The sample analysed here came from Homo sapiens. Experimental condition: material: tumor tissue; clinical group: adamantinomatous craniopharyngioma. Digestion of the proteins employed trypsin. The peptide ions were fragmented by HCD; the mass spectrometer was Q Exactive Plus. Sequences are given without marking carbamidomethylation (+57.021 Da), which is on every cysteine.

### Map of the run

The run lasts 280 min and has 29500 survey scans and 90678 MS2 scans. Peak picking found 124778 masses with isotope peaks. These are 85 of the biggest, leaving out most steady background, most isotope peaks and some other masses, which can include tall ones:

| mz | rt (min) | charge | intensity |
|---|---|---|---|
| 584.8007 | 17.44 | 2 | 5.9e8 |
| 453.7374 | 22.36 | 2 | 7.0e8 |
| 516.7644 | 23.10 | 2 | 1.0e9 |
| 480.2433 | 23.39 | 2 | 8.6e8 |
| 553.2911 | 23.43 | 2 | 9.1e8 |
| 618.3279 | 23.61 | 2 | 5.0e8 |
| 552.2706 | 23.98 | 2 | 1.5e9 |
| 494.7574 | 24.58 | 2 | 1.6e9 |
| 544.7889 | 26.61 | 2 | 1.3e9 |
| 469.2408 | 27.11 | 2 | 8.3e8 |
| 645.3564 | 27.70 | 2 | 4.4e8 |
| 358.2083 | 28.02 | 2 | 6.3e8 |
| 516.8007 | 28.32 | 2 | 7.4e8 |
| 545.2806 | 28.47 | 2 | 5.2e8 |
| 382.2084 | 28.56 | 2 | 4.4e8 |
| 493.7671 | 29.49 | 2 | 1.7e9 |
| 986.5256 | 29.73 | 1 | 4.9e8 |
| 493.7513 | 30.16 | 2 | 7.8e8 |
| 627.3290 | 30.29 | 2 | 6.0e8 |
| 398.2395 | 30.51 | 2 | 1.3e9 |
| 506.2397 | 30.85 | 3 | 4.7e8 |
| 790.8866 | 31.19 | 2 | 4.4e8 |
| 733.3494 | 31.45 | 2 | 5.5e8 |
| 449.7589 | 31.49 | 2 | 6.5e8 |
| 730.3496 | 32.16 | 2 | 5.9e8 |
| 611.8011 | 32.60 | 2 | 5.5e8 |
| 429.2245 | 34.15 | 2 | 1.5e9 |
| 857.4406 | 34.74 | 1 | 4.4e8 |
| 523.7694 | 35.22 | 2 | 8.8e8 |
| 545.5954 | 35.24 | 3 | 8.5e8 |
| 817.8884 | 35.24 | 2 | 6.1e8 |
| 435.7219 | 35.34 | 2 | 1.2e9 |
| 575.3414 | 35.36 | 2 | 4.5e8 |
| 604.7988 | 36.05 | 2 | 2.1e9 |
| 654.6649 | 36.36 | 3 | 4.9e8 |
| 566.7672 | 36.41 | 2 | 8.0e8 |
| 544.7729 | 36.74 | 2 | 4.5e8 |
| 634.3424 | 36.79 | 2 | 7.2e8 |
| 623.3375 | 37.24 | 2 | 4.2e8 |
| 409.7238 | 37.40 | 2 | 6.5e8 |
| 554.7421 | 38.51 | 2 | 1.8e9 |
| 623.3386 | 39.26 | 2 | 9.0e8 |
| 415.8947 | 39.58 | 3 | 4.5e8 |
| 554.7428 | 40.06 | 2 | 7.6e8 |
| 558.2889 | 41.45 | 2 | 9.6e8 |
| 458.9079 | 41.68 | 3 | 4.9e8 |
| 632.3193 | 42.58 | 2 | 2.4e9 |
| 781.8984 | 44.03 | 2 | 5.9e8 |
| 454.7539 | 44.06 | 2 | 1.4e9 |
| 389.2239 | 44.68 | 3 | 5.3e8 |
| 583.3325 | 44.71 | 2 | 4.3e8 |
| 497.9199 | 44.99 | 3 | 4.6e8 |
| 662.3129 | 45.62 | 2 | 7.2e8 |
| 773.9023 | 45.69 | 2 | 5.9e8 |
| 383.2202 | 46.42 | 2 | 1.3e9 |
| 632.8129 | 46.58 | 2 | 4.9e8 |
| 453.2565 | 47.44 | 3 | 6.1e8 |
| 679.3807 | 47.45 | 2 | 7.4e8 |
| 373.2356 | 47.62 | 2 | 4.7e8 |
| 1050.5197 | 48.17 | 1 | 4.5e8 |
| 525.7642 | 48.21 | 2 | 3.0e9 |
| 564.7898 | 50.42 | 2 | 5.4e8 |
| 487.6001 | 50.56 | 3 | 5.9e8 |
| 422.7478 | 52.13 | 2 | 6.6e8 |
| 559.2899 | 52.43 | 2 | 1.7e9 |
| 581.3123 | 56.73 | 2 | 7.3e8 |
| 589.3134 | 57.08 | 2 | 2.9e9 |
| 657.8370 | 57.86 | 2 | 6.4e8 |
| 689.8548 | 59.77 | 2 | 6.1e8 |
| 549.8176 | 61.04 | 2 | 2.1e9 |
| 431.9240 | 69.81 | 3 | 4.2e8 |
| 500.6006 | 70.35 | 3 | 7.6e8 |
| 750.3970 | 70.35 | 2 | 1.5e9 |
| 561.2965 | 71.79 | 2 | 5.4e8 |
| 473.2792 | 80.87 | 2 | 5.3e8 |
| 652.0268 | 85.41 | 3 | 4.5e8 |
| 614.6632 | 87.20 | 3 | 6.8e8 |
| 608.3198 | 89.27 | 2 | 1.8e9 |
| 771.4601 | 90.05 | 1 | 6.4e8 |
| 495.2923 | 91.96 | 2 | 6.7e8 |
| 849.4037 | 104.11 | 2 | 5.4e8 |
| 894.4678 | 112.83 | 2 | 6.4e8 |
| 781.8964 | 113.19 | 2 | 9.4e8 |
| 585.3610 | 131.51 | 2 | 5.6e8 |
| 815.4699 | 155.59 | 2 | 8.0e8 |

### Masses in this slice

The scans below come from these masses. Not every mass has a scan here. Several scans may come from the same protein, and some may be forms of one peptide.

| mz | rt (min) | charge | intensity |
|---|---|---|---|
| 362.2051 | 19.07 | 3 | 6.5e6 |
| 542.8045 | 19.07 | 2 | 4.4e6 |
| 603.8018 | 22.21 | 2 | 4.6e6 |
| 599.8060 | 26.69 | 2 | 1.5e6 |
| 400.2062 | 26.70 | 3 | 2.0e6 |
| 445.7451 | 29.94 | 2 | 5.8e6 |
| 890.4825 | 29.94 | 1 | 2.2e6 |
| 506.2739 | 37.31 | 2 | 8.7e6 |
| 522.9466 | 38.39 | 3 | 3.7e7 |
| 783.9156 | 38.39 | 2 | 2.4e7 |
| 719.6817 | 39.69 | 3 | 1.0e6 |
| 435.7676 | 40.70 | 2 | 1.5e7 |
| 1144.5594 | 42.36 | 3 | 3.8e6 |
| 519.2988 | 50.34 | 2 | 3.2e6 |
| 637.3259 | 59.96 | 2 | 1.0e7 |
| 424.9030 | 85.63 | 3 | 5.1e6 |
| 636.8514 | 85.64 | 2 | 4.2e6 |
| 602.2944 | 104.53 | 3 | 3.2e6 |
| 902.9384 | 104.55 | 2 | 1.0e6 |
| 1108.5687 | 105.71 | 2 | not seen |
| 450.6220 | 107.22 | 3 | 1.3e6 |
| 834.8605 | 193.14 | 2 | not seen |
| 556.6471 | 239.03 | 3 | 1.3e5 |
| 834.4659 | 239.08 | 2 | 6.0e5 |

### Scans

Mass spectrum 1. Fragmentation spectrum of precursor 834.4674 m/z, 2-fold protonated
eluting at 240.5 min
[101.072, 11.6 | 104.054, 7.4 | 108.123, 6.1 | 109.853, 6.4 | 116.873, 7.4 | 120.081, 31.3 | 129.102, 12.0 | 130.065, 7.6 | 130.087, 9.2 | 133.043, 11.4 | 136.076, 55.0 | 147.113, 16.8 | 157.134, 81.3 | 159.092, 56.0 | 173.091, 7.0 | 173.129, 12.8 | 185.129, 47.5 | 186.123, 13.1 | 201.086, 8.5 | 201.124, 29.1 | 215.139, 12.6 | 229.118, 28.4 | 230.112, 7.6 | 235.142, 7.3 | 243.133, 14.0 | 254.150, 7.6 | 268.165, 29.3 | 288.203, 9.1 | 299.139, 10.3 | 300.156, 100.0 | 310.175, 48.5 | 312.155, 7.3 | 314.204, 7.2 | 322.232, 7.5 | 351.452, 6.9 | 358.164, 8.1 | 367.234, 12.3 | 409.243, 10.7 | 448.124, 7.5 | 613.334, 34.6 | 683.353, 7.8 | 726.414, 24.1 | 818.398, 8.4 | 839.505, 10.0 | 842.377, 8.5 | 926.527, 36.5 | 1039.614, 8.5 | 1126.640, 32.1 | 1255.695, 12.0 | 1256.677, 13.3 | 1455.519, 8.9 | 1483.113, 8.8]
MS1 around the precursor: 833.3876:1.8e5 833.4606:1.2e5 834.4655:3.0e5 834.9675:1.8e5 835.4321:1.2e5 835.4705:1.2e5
Identified fragments: imm. F at 120.081, y1-H2O+ at 129.102, y1-NH3+ at 130.087, imm. Y at 136.076, y1+ at 147.113, a2+ at 157.134, internal SL-CO at 173.129, b2+ at 185.129, internal SL at 201.124, internal LE-CO at 215.139, internal LD at 229.118, internal LE at 243.133, b3+ at 300.156, y2+ at 310.175, internal LSL at 314.204, y3+ at 409.243, y5+ at 613.334, y6+ at 726.414, y7+ at 839.505, y8+ at 926.527, y9+ at 1039.614, y10+ at 1126.640, y11+ at 1255.695
Possible identities:
1. ALDLESLSLLGFVYK [very high, 99%]

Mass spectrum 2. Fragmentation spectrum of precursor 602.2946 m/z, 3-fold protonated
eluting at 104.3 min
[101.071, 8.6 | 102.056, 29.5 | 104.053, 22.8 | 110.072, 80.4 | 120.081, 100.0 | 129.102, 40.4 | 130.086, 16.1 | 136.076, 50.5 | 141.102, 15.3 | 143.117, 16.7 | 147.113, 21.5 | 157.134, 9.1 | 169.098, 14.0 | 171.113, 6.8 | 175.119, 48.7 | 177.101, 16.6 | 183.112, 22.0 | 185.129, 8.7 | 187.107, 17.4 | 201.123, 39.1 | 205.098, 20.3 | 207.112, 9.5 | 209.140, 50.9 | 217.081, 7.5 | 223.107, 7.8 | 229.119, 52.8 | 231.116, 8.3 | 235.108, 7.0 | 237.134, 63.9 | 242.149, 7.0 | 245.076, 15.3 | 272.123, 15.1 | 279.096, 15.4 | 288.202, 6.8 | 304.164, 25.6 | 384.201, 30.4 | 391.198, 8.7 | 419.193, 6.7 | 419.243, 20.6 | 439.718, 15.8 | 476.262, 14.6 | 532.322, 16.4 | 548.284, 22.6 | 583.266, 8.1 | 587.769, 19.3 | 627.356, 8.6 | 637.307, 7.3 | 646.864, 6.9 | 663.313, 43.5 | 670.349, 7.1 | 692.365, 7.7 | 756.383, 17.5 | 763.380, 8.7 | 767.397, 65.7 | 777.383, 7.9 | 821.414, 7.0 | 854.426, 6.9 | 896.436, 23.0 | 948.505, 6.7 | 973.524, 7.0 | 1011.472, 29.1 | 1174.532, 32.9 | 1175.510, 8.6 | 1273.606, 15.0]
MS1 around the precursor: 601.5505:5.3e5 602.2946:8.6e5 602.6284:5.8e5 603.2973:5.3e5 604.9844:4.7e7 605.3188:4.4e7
Identified fragments: imm. E at 102.056, imm. M at 104.053, imm. H at 110.072, imm. F at 120.081, imm. Y at 136.076, internal AV-CO at 143.117, internal AV at 171.113, y1+ at 175.119, internal GF-CO at 177.101, a2+ at 201.123, internal GF at 205.098, internal DE-CO at 217.081, b2+ at 229.119, internal VM at 231.116, internal DE at 245.076, internal DVG at 272.123, internal YD at 279.096, internal VGF at 304.164, y7++ at 384.201, internal DVGF at 419.193, y8-H2O++ at 439.718, y4+ at 476.262, y10++ at 587.769, y11++ at 637.307, y6+ at 670.349, y7+ at 767.397, y8+ at 896.436, y9+ at 1011.472, y10+ at 1174.532, y11+ at 1273.606
Possible identities:
1. IDVGFVYDEPGHAVMR [very high, 99%]

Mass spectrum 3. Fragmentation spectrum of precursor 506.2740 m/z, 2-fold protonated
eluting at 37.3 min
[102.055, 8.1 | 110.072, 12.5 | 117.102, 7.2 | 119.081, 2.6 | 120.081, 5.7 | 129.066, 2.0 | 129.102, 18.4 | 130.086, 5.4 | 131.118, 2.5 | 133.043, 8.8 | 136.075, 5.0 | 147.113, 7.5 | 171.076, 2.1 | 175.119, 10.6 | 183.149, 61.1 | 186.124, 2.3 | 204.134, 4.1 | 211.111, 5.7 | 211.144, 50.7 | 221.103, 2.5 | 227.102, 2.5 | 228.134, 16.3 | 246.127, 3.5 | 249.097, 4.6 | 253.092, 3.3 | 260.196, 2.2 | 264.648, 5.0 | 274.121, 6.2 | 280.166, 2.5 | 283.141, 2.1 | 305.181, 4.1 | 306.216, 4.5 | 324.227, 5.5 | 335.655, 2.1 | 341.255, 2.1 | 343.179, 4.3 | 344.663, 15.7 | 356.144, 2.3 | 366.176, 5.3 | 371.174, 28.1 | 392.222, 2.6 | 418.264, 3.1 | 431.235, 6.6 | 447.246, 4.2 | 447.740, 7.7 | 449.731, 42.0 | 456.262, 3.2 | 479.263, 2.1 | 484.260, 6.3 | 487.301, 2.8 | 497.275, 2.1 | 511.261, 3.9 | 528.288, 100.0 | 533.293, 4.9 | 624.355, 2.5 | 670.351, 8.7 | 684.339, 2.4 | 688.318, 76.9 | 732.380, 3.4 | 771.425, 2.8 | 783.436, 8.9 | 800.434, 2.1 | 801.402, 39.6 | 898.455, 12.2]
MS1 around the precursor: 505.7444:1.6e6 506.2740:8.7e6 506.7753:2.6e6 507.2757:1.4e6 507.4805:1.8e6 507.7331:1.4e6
Identified fragments: internal GA at 129.066, imm. C(cam) at 133.043, y1+ at 175.119, a2+ at 183.149, b2+ at 211.144, internal IC-CO at 246.127, y6++ at 264.648, internal IC at 274.121, internal PGGA at 283.141, b3-H2O+ at 306.216, b3+ at 324.227, y7++ at 344.663, internal PIC at 371.174, y5+ at 431.235, y9++ at 449.731, a4+ at 456.262, b4+ at 484.260, y6-NH3+ at 511.261, y6+ at 528.288, y7+ at 688.318, y8+ at 801.402, y9+ at 898.455
Possible identities:
1. LPICPGGAAR [very high, 99%]

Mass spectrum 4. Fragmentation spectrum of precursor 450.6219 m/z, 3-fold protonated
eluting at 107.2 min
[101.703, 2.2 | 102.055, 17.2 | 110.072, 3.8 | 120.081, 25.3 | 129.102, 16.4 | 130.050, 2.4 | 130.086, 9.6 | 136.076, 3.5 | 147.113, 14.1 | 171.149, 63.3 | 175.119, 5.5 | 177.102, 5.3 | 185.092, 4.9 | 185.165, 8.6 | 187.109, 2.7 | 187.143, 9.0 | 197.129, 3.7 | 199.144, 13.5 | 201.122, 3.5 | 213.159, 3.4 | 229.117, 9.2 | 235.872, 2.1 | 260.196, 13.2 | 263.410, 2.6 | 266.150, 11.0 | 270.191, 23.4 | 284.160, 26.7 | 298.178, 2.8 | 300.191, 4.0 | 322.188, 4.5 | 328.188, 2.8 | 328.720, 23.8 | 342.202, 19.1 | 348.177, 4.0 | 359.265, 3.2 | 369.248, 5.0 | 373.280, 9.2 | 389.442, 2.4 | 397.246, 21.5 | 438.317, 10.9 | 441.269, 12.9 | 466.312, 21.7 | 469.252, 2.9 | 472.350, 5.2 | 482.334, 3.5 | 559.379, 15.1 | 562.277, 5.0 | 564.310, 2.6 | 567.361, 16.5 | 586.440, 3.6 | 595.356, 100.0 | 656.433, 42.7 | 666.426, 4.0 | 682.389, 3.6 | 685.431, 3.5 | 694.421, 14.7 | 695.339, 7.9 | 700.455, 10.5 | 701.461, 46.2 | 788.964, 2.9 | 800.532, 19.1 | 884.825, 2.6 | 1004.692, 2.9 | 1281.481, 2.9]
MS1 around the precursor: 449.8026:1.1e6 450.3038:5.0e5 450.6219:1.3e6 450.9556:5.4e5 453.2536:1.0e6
Identified fragments: imm. E at 102.055, y1-H2O+ at 129.102, y1-NH3+ at 130.086, y1+ at 147.113, b3-H2O++ at 175.119, internal PS at 185.092, internal VI-CO at 185.165, internal SV at 187.109, y3++ at 187.143, internal PV at 197.129, internal VE-CO at 201.122, internal VI at 213.159, internal VE at 229.117, y2+ at 260.196, internal VPS-H2O at 266.150, b2+ at 270.191, internal VPS at 284.160, b5++ at 298.178, internal SVI at 300.191, internal VEV at 328.188, y6++ at 328.720, y7-H2O++ at 369.248, y3+ at 373.280, internal PSVI at 397.246, a4+ at 438.317, b4+ at 466.312, y4+ at 472.350, y5+ at 559.379, a5+ at 567.361, b5+ at 595.356, y6+ at 656.433, a6+ at 666.426, b6+ at 694.421
Possible identities:
1. RLPVEVPSVILK [very high, 99%]

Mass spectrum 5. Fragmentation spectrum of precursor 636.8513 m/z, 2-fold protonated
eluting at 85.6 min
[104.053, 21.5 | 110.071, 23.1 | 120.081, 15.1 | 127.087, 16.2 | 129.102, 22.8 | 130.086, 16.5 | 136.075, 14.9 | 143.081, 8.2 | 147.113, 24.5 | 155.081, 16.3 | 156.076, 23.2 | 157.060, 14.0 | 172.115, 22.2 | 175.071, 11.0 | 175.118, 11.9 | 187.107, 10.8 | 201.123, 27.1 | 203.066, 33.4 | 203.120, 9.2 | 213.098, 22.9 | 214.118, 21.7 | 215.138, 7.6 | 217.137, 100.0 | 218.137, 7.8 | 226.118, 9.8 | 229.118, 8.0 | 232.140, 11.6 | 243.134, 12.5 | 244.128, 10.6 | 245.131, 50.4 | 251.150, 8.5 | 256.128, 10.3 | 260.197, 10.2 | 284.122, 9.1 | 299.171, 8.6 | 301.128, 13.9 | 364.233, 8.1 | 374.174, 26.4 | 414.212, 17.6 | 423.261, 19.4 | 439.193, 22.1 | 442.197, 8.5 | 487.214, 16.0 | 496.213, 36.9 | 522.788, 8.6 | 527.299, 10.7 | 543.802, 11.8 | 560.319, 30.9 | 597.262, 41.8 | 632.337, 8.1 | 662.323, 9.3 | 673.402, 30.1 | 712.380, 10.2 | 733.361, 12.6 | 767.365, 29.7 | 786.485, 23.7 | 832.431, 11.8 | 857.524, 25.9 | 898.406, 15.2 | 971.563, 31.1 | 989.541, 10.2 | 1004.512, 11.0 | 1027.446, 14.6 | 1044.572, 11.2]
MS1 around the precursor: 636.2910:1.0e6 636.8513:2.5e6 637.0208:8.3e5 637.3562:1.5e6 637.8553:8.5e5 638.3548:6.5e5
Identified fragments: imm. H at 110.071, y1-H2O+ at 129.102, y1-NH3+ at 130.086, imm. Y at 136.075, y1+ at 147.113, a2+ at 175.071, b2+ at 203.066, y2+ at 260.197, b3-H2O+ at 284.122, internal NAI at 299.171, internal IIH at 364.233, internal IHY at 414.212, y3+ at 423.261, b5+ at 487.214, internal IIHY at 527.299, y4+ at 560.319, y5+ at 673.402, y6+ at 786.485, b8-H2O+ at 832.431, y7+ at 857.524, y8+ at 971.563
Possible identities:
1. SDVNAIIHYLK [very high, 99%]

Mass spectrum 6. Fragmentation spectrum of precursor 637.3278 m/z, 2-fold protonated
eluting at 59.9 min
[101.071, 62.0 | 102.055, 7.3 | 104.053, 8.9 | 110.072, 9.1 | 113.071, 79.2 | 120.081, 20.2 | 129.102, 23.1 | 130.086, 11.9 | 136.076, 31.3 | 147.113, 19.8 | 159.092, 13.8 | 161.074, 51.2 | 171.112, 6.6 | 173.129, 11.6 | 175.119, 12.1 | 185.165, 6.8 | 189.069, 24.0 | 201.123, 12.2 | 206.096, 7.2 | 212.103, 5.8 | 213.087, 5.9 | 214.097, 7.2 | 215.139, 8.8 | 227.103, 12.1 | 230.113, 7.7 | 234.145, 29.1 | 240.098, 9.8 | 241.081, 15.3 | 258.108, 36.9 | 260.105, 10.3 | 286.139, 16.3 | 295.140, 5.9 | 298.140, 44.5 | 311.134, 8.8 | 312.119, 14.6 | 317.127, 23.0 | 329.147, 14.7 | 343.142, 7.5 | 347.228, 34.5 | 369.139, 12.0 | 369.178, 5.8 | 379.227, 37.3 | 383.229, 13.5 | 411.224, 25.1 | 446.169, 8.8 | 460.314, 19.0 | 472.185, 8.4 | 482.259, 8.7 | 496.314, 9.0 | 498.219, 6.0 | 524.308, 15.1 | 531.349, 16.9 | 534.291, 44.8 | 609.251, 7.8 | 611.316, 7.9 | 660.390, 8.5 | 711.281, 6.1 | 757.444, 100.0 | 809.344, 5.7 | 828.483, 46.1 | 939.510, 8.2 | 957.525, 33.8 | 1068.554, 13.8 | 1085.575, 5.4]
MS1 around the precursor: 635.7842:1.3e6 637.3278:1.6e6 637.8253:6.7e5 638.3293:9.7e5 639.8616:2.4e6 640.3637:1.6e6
Identified fragments: imm. Q at 101.071, imm. E at 102.055, imm. M at 104.053, y1-H2O+ at 129.102, y1-NH3+ at 130.086, y1+ at 147.113, a2+ at 161.074, internal LS-CO at 173.129, b2+ at 189.069, internal LS at 201.123, internal PE at 227.103, internal QE-CO at 230.113, y2+ at 234.145, internal QE-H2O at 240.098, internal QE at 258.108, internal MQ at 260.105, internal EAP at 298.140, internal QEA-H2O at 311.134, b3+ at 317.127, internal QEA at 329.147, y3+ at 347.228, internal APEA at 369.178, y7++ at 379.227, internal PEAI at 411.224, b4+ at 446.169, y4+ at 460.314, internal PEAIL at 524.308, y5+ at 531.349, y10-H2O++ at 534.291, y6+ at 660.390, y7+ at 757.444, y8+ at 828.483, y9-H2O+ at 939.510, y9+ at 957.525, y10-NH3+ at 1068.554, y10+ at 1085.575
Possible identities:
1. GMQEAPEAILSK [very high, 99%]

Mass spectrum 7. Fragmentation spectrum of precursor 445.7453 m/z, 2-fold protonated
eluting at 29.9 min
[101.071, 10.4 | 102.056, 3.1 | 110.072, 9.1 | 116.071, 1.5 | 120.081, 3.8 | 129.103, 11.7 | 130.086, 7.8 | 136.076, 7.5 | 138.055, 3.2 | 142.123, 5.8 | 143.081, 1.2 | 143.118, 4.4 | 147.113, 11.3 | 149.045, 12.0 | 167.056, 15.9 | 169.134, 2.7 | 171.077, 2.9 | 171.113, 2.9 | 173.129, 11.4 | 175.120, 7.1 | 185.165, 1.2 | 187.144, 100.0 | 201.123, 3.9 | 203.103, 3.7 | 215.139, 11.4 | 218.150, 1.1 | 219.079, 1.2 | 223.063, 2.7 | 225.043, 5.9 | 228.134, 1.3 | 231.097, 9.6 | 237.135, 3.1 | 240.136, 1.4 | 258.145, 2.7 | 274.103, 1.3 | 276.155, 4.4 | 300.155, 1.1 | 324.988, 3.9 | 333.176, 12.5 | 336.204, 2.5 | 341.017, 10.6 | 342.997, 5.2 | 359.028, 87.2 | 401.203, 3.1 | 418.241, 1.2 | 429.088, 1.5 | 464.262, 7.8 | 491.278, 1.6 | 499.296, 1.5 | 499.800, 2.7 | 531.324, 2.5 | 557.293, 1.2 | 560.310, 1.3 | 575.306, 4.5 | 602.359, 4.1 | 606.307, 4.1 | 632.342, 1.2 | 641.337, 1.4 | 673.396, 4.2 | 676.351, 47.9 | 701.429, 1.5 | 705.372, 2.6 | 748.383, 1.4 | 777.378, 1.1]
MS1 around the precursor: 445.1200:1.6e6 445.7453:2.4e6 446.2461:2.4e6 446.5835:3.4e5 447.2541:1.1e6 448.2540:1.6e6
Identified fragments: imm. E at 102.056, y1-H2O+ at 129.103, y1-NH3+ at 130.086, y1+ at 147.113, a2+ at 187.144, b2+ at 215.139, y2-H2O+ at 258.145, y2+ at 276.155, internal ELG at 300.155, y3+ at 333.176, internal TELG at 401.203, y5-H2O+ at 557.293, y5+ at 575.306, y6+ at 676.351
Possible identities:
1. TITELGEK [very high, 99%]

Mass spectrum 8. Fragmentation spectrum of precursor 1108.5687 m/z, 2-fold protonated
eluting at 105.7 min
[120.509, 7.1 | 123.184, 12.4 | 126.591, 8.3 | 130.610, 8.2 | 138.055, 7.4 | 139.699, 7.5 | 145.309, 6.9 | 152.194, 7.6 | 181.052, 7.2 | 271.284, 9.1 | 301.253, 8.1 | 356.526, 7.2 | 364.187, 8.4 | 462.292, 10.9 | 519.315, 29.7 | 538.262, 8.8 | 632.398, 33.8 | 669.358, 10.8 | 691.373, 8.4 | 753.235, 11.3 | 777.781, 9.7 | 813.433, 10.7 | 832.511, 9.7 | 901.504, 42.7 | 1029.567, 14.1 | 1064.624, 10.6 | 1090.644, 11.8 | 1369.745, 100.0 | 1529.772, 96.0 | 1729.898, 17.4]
Identified fragments: b7-H2O+ at 669.358, y6+ at 691.373, y8+ at 901.504, y9+ at 1029.567, y13+ at 1369.745, y14+ at 1529.772, y16+ at 1729.898
Possible identities:
1. GSQTLTVCPGSVQPLSSQTLR [high, 90%]

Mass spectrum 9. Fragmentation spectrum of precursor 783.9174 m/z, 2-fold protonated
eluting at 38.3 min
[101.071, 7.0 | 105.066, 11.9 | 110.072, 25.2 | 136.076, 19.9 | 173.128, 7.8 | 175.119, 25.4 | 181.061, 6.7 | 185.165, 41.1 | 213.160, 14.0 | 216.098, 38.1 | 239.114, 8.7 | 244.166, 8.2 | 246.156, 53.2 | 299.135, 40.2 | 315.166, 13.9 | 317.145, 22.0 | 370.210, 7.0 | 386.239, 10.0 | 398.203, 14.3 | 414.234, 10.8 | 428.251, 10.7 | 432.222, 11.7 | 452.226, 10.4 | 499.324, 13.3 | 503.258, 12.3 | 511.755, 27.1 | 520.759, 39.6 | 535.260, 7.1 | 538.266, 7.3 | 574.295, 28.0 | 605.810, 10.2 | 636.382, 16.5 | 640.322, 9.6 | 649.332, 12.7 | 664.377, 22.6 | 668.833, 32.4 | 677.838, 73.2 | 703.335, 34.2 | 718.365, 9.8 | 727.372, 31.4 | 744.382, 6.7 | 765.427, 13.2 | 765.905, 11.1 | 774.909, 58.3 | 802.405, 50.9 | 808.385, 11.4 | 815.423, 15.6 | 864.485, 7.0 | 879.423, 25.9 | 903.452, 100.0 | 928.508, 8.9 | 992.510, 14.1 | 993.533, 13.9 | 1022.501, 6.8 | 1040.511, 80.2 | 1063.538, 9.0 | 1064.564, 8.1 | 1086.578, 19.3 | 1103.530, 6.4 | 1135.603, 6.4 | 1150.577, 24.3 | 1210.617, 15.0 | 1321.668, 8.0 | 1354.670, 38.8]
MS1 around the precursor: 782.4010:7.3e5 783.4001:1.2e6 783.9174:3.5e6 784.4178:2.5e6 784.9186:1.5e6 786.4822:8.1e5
Identified fragments: imm. H at 110.072, y1+ at 175.119, a2+ at 185.165, b2+ at 213.160, internal HT at 239.114, y2+ at 246.156, internal GSGL at 315.166, a5+ at 386.239, b5+ at 414.234, y4+ at 432.222, y9++ at 452.226, y5+ at 503.258, y10-H2O++ at 511.755, y10++ at 520.759, y6+ at 574.295, y12++ at 605.810, a7+ at 636.382, y13-H2O++ at 640.322, y13++ at 649.332, b7+ at 664.377, y14-H2O++ at 668.833, y14++ at 677.838, y7+ at 703.335, y15-H2O++ at 718.365, y15++ at 727.372, b8+ at 765.427, prec-H2O++ at 774.909, y8+ at 802.405, b9+ at 864.485, y9+ at 903.452, b10+ at 993.533, y10-H2O+ at 1022.501, y10+ at 1040.511, b11+ at 1064.564, b12+ at 1135.603, y12+ at 1210.617, b14+ at 1321.668, y14+ at 1354.670
Possible identities:
1. LVGSGLHTVEAAGEAR [very high, 99%]

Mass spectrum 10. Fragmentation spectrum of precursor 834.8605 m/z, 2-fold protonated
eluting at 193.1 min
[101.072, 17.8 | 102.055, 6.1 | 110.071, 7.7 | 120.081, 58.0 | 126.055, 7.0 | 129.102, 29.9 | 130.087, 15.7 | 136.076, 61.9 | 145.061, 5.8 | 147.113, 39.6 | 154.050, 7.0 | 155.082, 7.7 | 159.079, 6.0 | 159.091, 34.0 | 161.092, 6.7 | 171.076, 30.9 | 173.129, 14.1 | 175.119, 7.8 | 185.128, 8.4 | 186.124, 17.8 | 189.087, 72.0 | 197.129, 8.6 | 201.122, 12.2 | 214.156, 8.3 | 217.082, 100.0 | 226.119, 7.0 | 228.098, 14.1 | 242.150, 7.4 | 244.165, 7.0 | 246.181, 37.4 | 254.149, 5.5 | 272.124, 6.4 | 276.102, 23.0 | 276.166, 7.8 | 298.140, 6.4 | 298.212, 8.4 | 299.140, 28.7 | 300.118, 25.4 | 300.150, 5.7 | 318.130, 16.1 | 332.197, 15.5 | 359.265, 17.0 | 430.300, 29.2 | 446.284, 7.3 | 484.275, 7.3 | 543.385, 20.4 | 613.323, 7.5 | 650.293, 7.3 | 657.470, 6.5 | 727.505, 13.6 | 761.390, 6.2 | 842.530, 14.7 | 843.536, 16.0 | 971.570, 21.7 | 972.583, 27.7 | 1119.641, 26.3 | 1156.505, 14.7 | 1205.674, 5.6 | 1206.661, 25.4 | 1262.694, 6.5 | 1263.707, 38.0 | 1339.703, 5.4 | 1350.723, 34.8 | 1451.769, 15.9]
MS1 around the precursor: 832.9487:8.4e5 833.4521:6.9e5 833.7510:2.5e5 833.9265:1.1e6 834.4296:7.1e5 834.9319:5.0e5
Identified fragments: nothing assigned
Possible identities: no reliable match
Part of the spectrum fits: SETSGSFEDALLAIVK, 2+, precursor 833.93. Ions: y1+ at 147.113, b2+ at 217.082, y2+ at 246.181, b3+ at 318.130, y3+ at 359.265, y4+ at 430.300, y5+ at 543.385, y7+ at 727.505, y8+ at 842.530, y11+ at 1205.674, y12+ at 1262.694

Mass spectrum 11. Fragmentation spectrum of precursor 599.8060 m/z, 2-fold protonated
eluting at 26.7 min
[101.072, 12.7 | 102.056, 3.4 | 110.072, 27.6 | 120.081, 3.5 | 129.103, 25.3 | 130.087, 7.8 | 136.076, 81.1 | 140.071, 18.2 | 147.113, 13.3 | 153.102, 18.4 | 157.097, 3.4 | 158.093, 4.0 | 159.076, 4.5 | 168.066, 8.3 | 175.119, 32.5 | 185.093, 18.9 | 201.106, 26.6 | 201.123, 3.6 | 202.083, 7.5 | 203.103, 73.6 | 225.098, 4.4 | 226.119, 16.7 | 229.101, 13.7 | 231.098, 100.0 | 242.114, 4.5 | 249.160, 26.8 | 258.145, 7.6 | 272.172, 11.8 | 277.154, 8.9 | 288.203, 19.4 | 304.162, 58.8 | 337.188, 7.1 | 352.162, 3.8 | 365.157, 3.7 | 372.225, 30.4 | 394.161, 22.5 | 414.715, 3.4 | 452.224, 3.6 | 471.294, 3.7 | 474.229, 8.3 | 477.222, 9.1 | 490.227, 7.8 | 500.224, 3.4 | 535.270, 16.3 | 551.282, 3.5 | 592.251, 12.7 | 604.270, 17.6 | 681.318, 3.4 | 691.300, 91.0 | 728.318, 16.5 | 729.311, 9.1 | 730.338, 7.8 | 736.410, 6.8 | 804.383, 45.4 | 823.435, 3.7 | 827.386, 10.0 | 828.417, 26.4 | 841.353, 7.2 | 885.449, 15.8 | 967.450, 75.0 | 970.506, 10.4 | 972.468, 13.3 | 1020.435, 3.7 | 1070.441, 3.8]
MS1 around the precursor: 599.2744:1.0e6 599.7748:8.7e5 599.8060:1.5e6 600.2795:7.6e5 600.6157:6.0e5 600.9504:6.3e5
Identified fragments: imm. Q at 101.072, imm. H at 110.072, imm. F at 120.081, y1-H2O+ at 129.103, y1-NH3+ at 130.087, y1+ at 147.113, a2+ at 201.106, b2+ at 229.101, y2-NH3+ at 258.145, y3+ at 372.225, y4+ at 471.294, y9++ at 551.282, b6+ at 728.318, y6+ at 736.410, y7+ at 823.435, b7+ at 827.386, y8+ at 970.506
Possible identities:
1. PMFSHQVPQK [high, 95%]

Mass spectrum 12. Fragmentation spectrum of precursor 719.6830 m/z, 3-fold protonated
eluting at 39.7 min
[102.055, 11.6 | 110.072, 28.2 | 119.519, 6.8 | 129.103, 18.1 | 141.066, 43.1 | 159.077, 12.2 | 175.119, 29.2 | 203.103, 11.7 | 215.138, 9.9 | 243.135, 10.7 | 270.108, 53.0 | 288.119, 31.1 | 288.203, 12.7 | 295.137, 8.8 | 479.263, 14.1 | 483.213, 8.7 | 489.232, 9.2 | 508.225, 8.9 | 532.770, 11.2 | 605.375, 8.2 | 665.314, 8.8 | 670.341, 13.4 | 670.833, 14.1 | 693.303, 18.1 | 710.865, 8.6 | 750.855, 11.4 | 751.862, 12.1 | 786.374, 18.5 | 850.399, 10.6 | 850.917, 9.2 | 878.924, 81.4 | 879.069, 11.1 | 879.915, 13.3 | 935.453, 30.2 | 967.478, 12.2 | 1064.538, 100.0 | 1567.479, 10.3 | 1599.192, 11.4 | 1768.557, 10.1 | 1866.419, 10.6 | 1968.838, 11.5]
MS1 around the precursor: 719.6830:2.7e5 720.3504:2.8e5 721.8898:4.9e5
Identified fragments: imm. E at 102.055, imm. H at 110.072, b2-H2O+ at 141.066, b2+ at 159.077, y1+ at 175.119, internal EL-CO at 215.138, internal EL at 243.135, b3-H2O+ at 270.108, b3+ at 288.119, y10++ at 532.770, y15++ at 750.855, y16++ at 786.374, y18++ at 850.399, y19++ at 878.924, y20++ at 935.453, y9+ at 967.478, y10+ at 1064.538
Possible identities:
1. GTELGGAAGQGGHPP[Oxidation]GYTSLASR [very low, 35%]

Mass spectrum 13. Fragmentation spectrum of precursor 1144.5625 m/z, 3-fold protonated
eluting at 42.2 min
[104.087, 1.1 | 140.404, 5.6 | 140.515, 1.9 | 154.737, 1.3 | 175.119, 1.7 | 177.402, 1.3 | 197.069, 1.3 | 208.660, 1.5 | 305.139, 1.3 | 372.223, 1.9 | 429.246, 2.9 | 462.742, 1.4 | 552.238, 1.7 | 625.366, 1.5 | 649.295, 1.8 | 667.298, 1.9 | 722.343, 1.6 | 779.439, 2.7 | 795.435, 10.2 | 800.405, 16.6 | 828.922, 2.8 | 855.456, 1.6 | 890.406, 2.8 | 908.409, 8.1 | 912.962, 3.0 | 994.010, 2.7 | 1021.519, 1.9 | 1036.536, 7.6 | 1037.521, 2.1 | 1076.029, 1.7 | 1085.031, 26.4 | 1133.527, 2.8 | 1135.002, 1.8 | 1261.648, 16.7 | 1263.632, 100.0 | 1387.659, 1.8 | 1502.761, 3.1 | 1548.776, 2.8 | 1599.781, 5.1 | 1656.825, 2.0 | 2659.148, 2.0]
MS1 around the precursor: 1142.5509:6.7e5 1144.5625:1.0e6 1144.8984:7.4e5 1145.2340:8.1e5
Identified fragments: nothing assigned
Possible identities: no peptide assigned

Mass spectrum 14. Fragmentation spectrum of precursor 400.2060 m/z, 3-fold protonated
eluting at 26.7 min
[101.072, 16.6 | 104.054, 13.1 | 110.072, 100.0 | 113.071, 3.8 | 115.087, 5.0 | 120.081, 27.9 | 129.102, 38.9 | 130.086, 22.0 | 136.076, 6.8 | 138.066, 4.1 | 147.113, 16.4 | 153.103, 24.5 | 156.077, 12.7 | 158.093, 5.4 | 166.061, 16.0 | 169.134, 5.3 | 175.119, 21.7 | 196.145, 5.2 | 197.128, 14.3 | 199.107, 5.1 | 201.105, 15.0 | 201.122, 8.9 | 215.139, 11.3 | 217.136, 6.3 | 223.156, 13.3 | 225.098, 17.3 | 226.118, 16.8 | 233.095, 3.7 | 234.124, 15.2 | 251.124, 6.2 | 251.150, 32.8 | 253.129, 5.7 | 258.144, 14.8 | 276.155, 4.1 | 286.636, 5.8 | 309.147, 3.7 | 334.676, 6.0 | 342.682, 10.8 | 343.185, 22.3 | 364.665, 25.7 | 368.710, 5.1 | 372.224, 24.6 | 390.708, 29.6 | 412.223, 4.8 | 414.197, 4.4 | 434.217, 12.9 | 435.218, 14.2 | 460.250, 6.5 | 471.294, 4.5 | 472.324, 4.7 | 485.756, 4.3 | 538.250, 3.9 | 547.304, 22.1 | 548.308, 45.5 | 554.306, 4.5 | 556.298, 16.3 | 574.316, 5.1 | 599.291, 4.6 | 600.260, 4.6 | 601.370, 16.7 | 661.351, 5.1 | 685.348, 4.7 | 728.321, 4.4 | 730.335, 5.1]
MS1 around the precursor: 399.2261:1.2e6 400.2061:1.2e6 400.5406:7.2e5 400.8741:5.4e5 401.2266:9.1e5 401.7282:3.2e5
The same neutral mass as scan 11, at another charge and at about the same time. Shared peaks include scan 11's b6+, y1+, y3+ and y4+.
Identified fragments: imm. Q at 101.072, imm. M at 104.054, imm. H at 110.072, imm. F at 120.081, y1-H2O+ at 129.102, y1-NH3+ at 130.086, y1+ at 147.113, a2+ at 201.105, y2-NH3+ at 258.144, b6++ at 364.665, y6++ at 368.710, y3+ at 372.224, y7++ at 412.223, b7++ at 414.197, y4+ at 471.294, y8++ at 485.756, b5+ at 600.260, b6+ at 728.321
Possible identities:
1. PMFSHQVPQK [very high, 99%]

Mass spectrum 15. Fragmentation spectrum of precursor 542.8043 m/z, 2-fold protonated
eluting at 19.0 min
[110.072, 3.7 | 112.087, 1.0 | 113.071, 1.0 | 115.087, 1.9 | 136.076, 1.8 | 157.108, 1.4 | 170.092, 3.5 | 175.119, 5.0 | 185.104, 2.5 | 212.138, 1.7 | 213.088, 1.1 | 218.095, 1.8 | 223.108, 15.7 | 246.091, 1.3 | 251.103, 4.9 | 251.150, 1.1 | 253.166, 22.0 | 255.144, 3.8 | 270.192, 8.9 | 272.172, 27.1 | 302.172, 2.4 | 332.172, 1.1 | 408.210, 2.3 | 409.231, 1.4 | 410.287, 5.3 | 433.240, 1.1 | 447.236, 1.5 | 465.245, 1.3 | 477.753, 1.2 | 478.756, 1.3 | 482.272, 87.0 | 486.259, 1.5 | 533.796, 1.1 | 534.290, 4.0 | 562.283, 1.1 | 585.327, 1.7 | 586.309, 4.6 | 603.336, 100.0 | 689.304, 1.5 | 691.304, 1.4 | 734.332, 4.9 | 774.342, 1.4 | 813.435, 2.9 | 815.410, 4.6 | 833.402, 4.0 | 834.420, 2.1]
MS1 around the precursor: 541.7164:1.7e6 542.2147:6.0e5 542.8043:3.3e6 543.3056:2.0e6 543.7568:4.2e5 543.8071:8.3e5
Identified fragments: imm. H at 110.072, imm. R-NH3 at 112.087, y1-H2O+ at 157.108, y1+ at 175.119, internal PD at 213.088, b2-NH3+ at 253.166, y2-NH3+ at 255.144, b2+ at 270.192, y2+ at 272.172, y5++ at 302.172, internal PPH at 332.172, y7++ at 408.210, y3+ at 409.231, b8-NH3++ at 447.236, b4-NH3+ at 465.245, y8-NH3++ at 477.753, b4+ at 482.272, y8++ at 486.259, prec-H2O++ at 533.796, prec-NH3++ at 534.290, y5-NH3+ at 586.309, y5+ at 603.336, b7+ at 813.435, y7+ at 815.410
Possible identities:
1. IRPDPPHPR [very high, 99%]

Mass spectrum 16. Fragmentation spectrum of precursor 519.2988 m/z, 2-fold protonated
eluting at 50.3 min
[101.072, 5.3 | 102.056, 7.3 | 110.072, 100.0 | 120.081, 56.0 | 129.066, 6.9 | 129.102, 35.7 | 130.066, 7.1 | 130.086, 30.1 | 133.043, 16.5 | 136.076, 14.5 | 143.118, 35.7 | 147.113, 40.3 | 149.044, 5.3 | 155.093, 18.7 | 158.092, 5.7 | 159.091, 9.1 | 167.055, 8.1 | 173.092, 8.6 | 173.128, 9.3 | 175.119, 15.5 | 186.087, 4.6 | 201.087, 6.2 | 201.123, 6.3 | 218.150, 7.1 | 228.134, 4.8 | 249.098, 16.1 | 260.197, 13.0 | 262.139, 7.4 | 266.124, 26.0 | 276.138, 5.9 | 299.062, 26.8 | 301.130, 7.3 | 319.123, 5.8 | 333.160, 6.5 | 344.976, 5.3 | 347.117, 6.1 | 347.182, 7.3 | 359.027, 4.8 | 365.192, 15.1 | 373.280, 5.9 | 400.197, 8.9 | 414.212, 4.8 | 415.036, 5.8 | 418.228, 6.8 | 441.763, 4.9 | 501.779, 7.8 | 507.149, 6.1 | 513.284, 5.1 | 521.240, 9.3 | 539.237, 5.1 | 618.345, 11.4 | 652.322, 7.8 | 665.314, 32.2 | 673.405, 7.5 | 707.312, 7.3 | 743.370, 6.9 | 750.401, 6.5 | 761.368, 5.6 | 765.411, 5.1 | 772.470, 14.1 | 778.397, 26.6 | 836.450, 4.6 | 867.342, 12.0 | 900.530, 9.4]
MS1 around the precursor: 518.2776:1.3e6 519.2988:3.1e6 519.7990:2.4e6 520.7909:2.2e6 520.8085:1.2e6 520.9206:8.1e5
Identified fragments: imm. Q at 101.072, imm. H at 110.072, y1-H2O+ at 129.102, y1-NH3+ at 130.086, y1+ at 147.113, imm. W at 159.091, internal QV at 228.134, b2-NH3+ at 249.098, y2+ at 260.197, b2+ at 266.124, b4++ at 276.138, internal WN at 301.130, b5++ at 333.160, b3-H2O+ at 347.182, b3+ at 365.192, y3+ at 373.280, internal VWN at 400.197, internal QVW at 414.212, internal VWNL at 513.284, b5+ at 665.314, y5+ at 673.405, a6+ at 750.401, b6-NH3+ at 761.368, y6+ at 772.470, b6+ at 778.397, y7+ at 900.530
Possible identities:
1. HQVWNLLK [very high, 99%]

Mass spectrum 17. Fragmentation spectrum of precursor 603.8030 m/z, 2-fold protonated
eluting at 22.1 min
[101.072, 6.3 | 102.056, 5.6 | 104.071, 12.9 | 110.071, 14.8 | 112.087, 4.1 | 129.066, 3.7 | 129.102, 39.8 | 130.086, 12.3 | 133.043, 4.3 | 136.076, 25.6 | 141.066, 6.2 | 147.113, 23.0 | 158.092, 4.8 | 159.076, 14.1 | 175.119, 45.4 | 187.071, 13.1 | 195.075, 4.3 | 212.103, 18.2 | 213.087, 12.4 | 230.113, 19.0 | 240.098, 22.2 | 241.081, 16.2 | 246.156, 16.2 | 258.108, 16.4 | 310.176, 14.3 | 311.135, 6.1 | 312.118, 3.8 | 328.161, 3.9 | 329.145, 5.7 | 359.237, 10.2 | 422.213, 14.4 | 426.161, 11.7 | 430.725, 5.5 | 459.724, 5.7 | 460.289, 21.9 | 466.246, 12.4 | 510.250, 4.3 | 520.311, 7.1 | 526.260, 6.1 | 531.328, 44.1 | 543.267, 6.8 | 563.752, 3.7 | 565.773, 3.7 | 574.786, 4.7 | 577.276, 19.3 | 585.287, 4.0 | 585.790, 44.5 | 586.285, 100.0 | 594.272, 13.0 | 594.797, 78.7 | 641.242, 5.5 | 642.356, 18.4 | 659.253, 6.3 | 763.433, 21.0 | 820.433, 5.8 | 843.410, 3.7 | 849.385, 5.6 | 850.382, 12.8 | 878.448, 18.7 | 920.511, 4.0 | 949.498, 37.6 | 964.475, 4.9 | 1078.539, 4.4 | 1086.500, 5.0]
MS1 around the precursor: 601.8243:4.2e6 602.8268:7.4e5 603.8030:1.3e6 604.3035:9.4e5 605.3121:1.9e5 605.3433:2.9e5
Identified fragments: a1+ at 101.072, imm. E at 102.056, imm. R-NH3 at 112.087, imm. Y at 136.076, y1-NH3+ at 158.092, y1+ at 175.119, a2+ at 230.113, b2-H2O+ at 240.098, b2-NH3+ at 241.081, y2+ at 246.156, b2+ at 258.108, b3-H2O+ at 311.135, b3-NH3+ at 312.118, b3+ at 329.145, prec-H2O++ at 594.797, y7+ at 878.448, y8+ at 949.498, y9+ at 1078.539
Possible identities:
1. QEAYAQNRAR [very high, 99%]

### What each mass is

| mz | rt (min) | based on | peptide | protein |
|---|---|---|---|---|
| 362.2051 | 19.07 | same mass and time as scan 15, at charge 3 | IRPDPPHPR | CADM3 |
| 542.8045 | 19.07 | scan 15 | IRPDPPHPR | CADM3 |
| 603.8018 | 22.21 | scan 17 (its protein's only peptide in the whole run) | QEAYAQNRAR | CEP295 (rests on one peptide) |
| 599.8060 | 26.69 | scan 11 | PMFSHQVPQK | FAM120C |
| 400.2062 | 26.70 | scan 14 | PMFSHQVPQK | FAM120C |
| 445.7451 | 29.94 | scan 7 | TITELGEK | DLST |
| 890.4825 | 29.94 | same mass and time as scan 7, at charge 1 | TITELGEK | DLST |
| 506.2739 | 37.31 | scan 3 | LPICPGGAAR | PRL |
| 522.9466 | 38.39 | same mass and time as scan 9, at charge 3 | LVGSGLHTVEAAGEAR | EMILIN1 |
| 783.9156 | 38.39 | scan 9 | LVGSGLHTVEAAGEAR | EMILIN1 |
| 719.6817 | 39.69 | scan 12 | GTELGGAAGQGGHPP[Oxidation]GYTSLASR (only a guess) | EMILIN1, if the peptide is right |
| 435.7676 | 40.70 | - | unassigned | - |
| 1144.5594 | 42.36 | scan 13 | unassigned | - |
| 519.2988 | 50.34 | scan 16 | HQVWNLLK | ABCA8 |
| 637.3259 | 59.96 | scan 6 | GMQEAPEAILSK | PRL |
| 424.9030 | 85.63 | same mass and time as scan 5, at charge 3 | SDVNAIIHYLK | IFIT1 |
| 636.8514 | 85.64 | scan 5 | SDVNAIIHYLK | IFIT1 |
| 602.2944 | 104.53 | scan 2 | IDVGFVYDEPGHAVMR | MYOF |
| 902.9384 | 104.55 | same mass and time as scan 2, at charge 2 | IDVGFVYDEPGHAVMR | MYOF |
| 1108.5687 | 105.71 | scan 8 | GSQTLTVCPGSVQPLSSQTLR | CSPG4 |
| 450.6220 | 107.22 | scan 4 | RLPVEVPSVILK | FAM120C |
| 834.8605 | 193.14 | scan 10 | unassigned | - |
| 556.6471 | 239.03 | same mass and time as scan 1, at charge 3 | ALDLESLSLLGFVYK | IFIT1 |
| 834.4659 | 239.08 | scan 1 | ALDLESLSLLGFVYK | IFIT1 |

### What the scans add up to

- Scans 1 and 5: 2 peptides of Antiviral innate immune response effector IFIT1 (IFIT1, P09914). These scans cover residues 394-404 and 434-448 of its 478 residues.
- Scans 3 and 6: 2 peptides of Prolactin (PRL, P01236). These scans cover residues 29-38 and 132-143 of its 227 residues.
- Scans 4, 11 and 14: 2 peptides of Constitutive coactivator of PPAR-gamma-like protein 2 (FAM120C, Q9NX05). These scans cover residues 444-453 and 683-694 of its 1096 residues.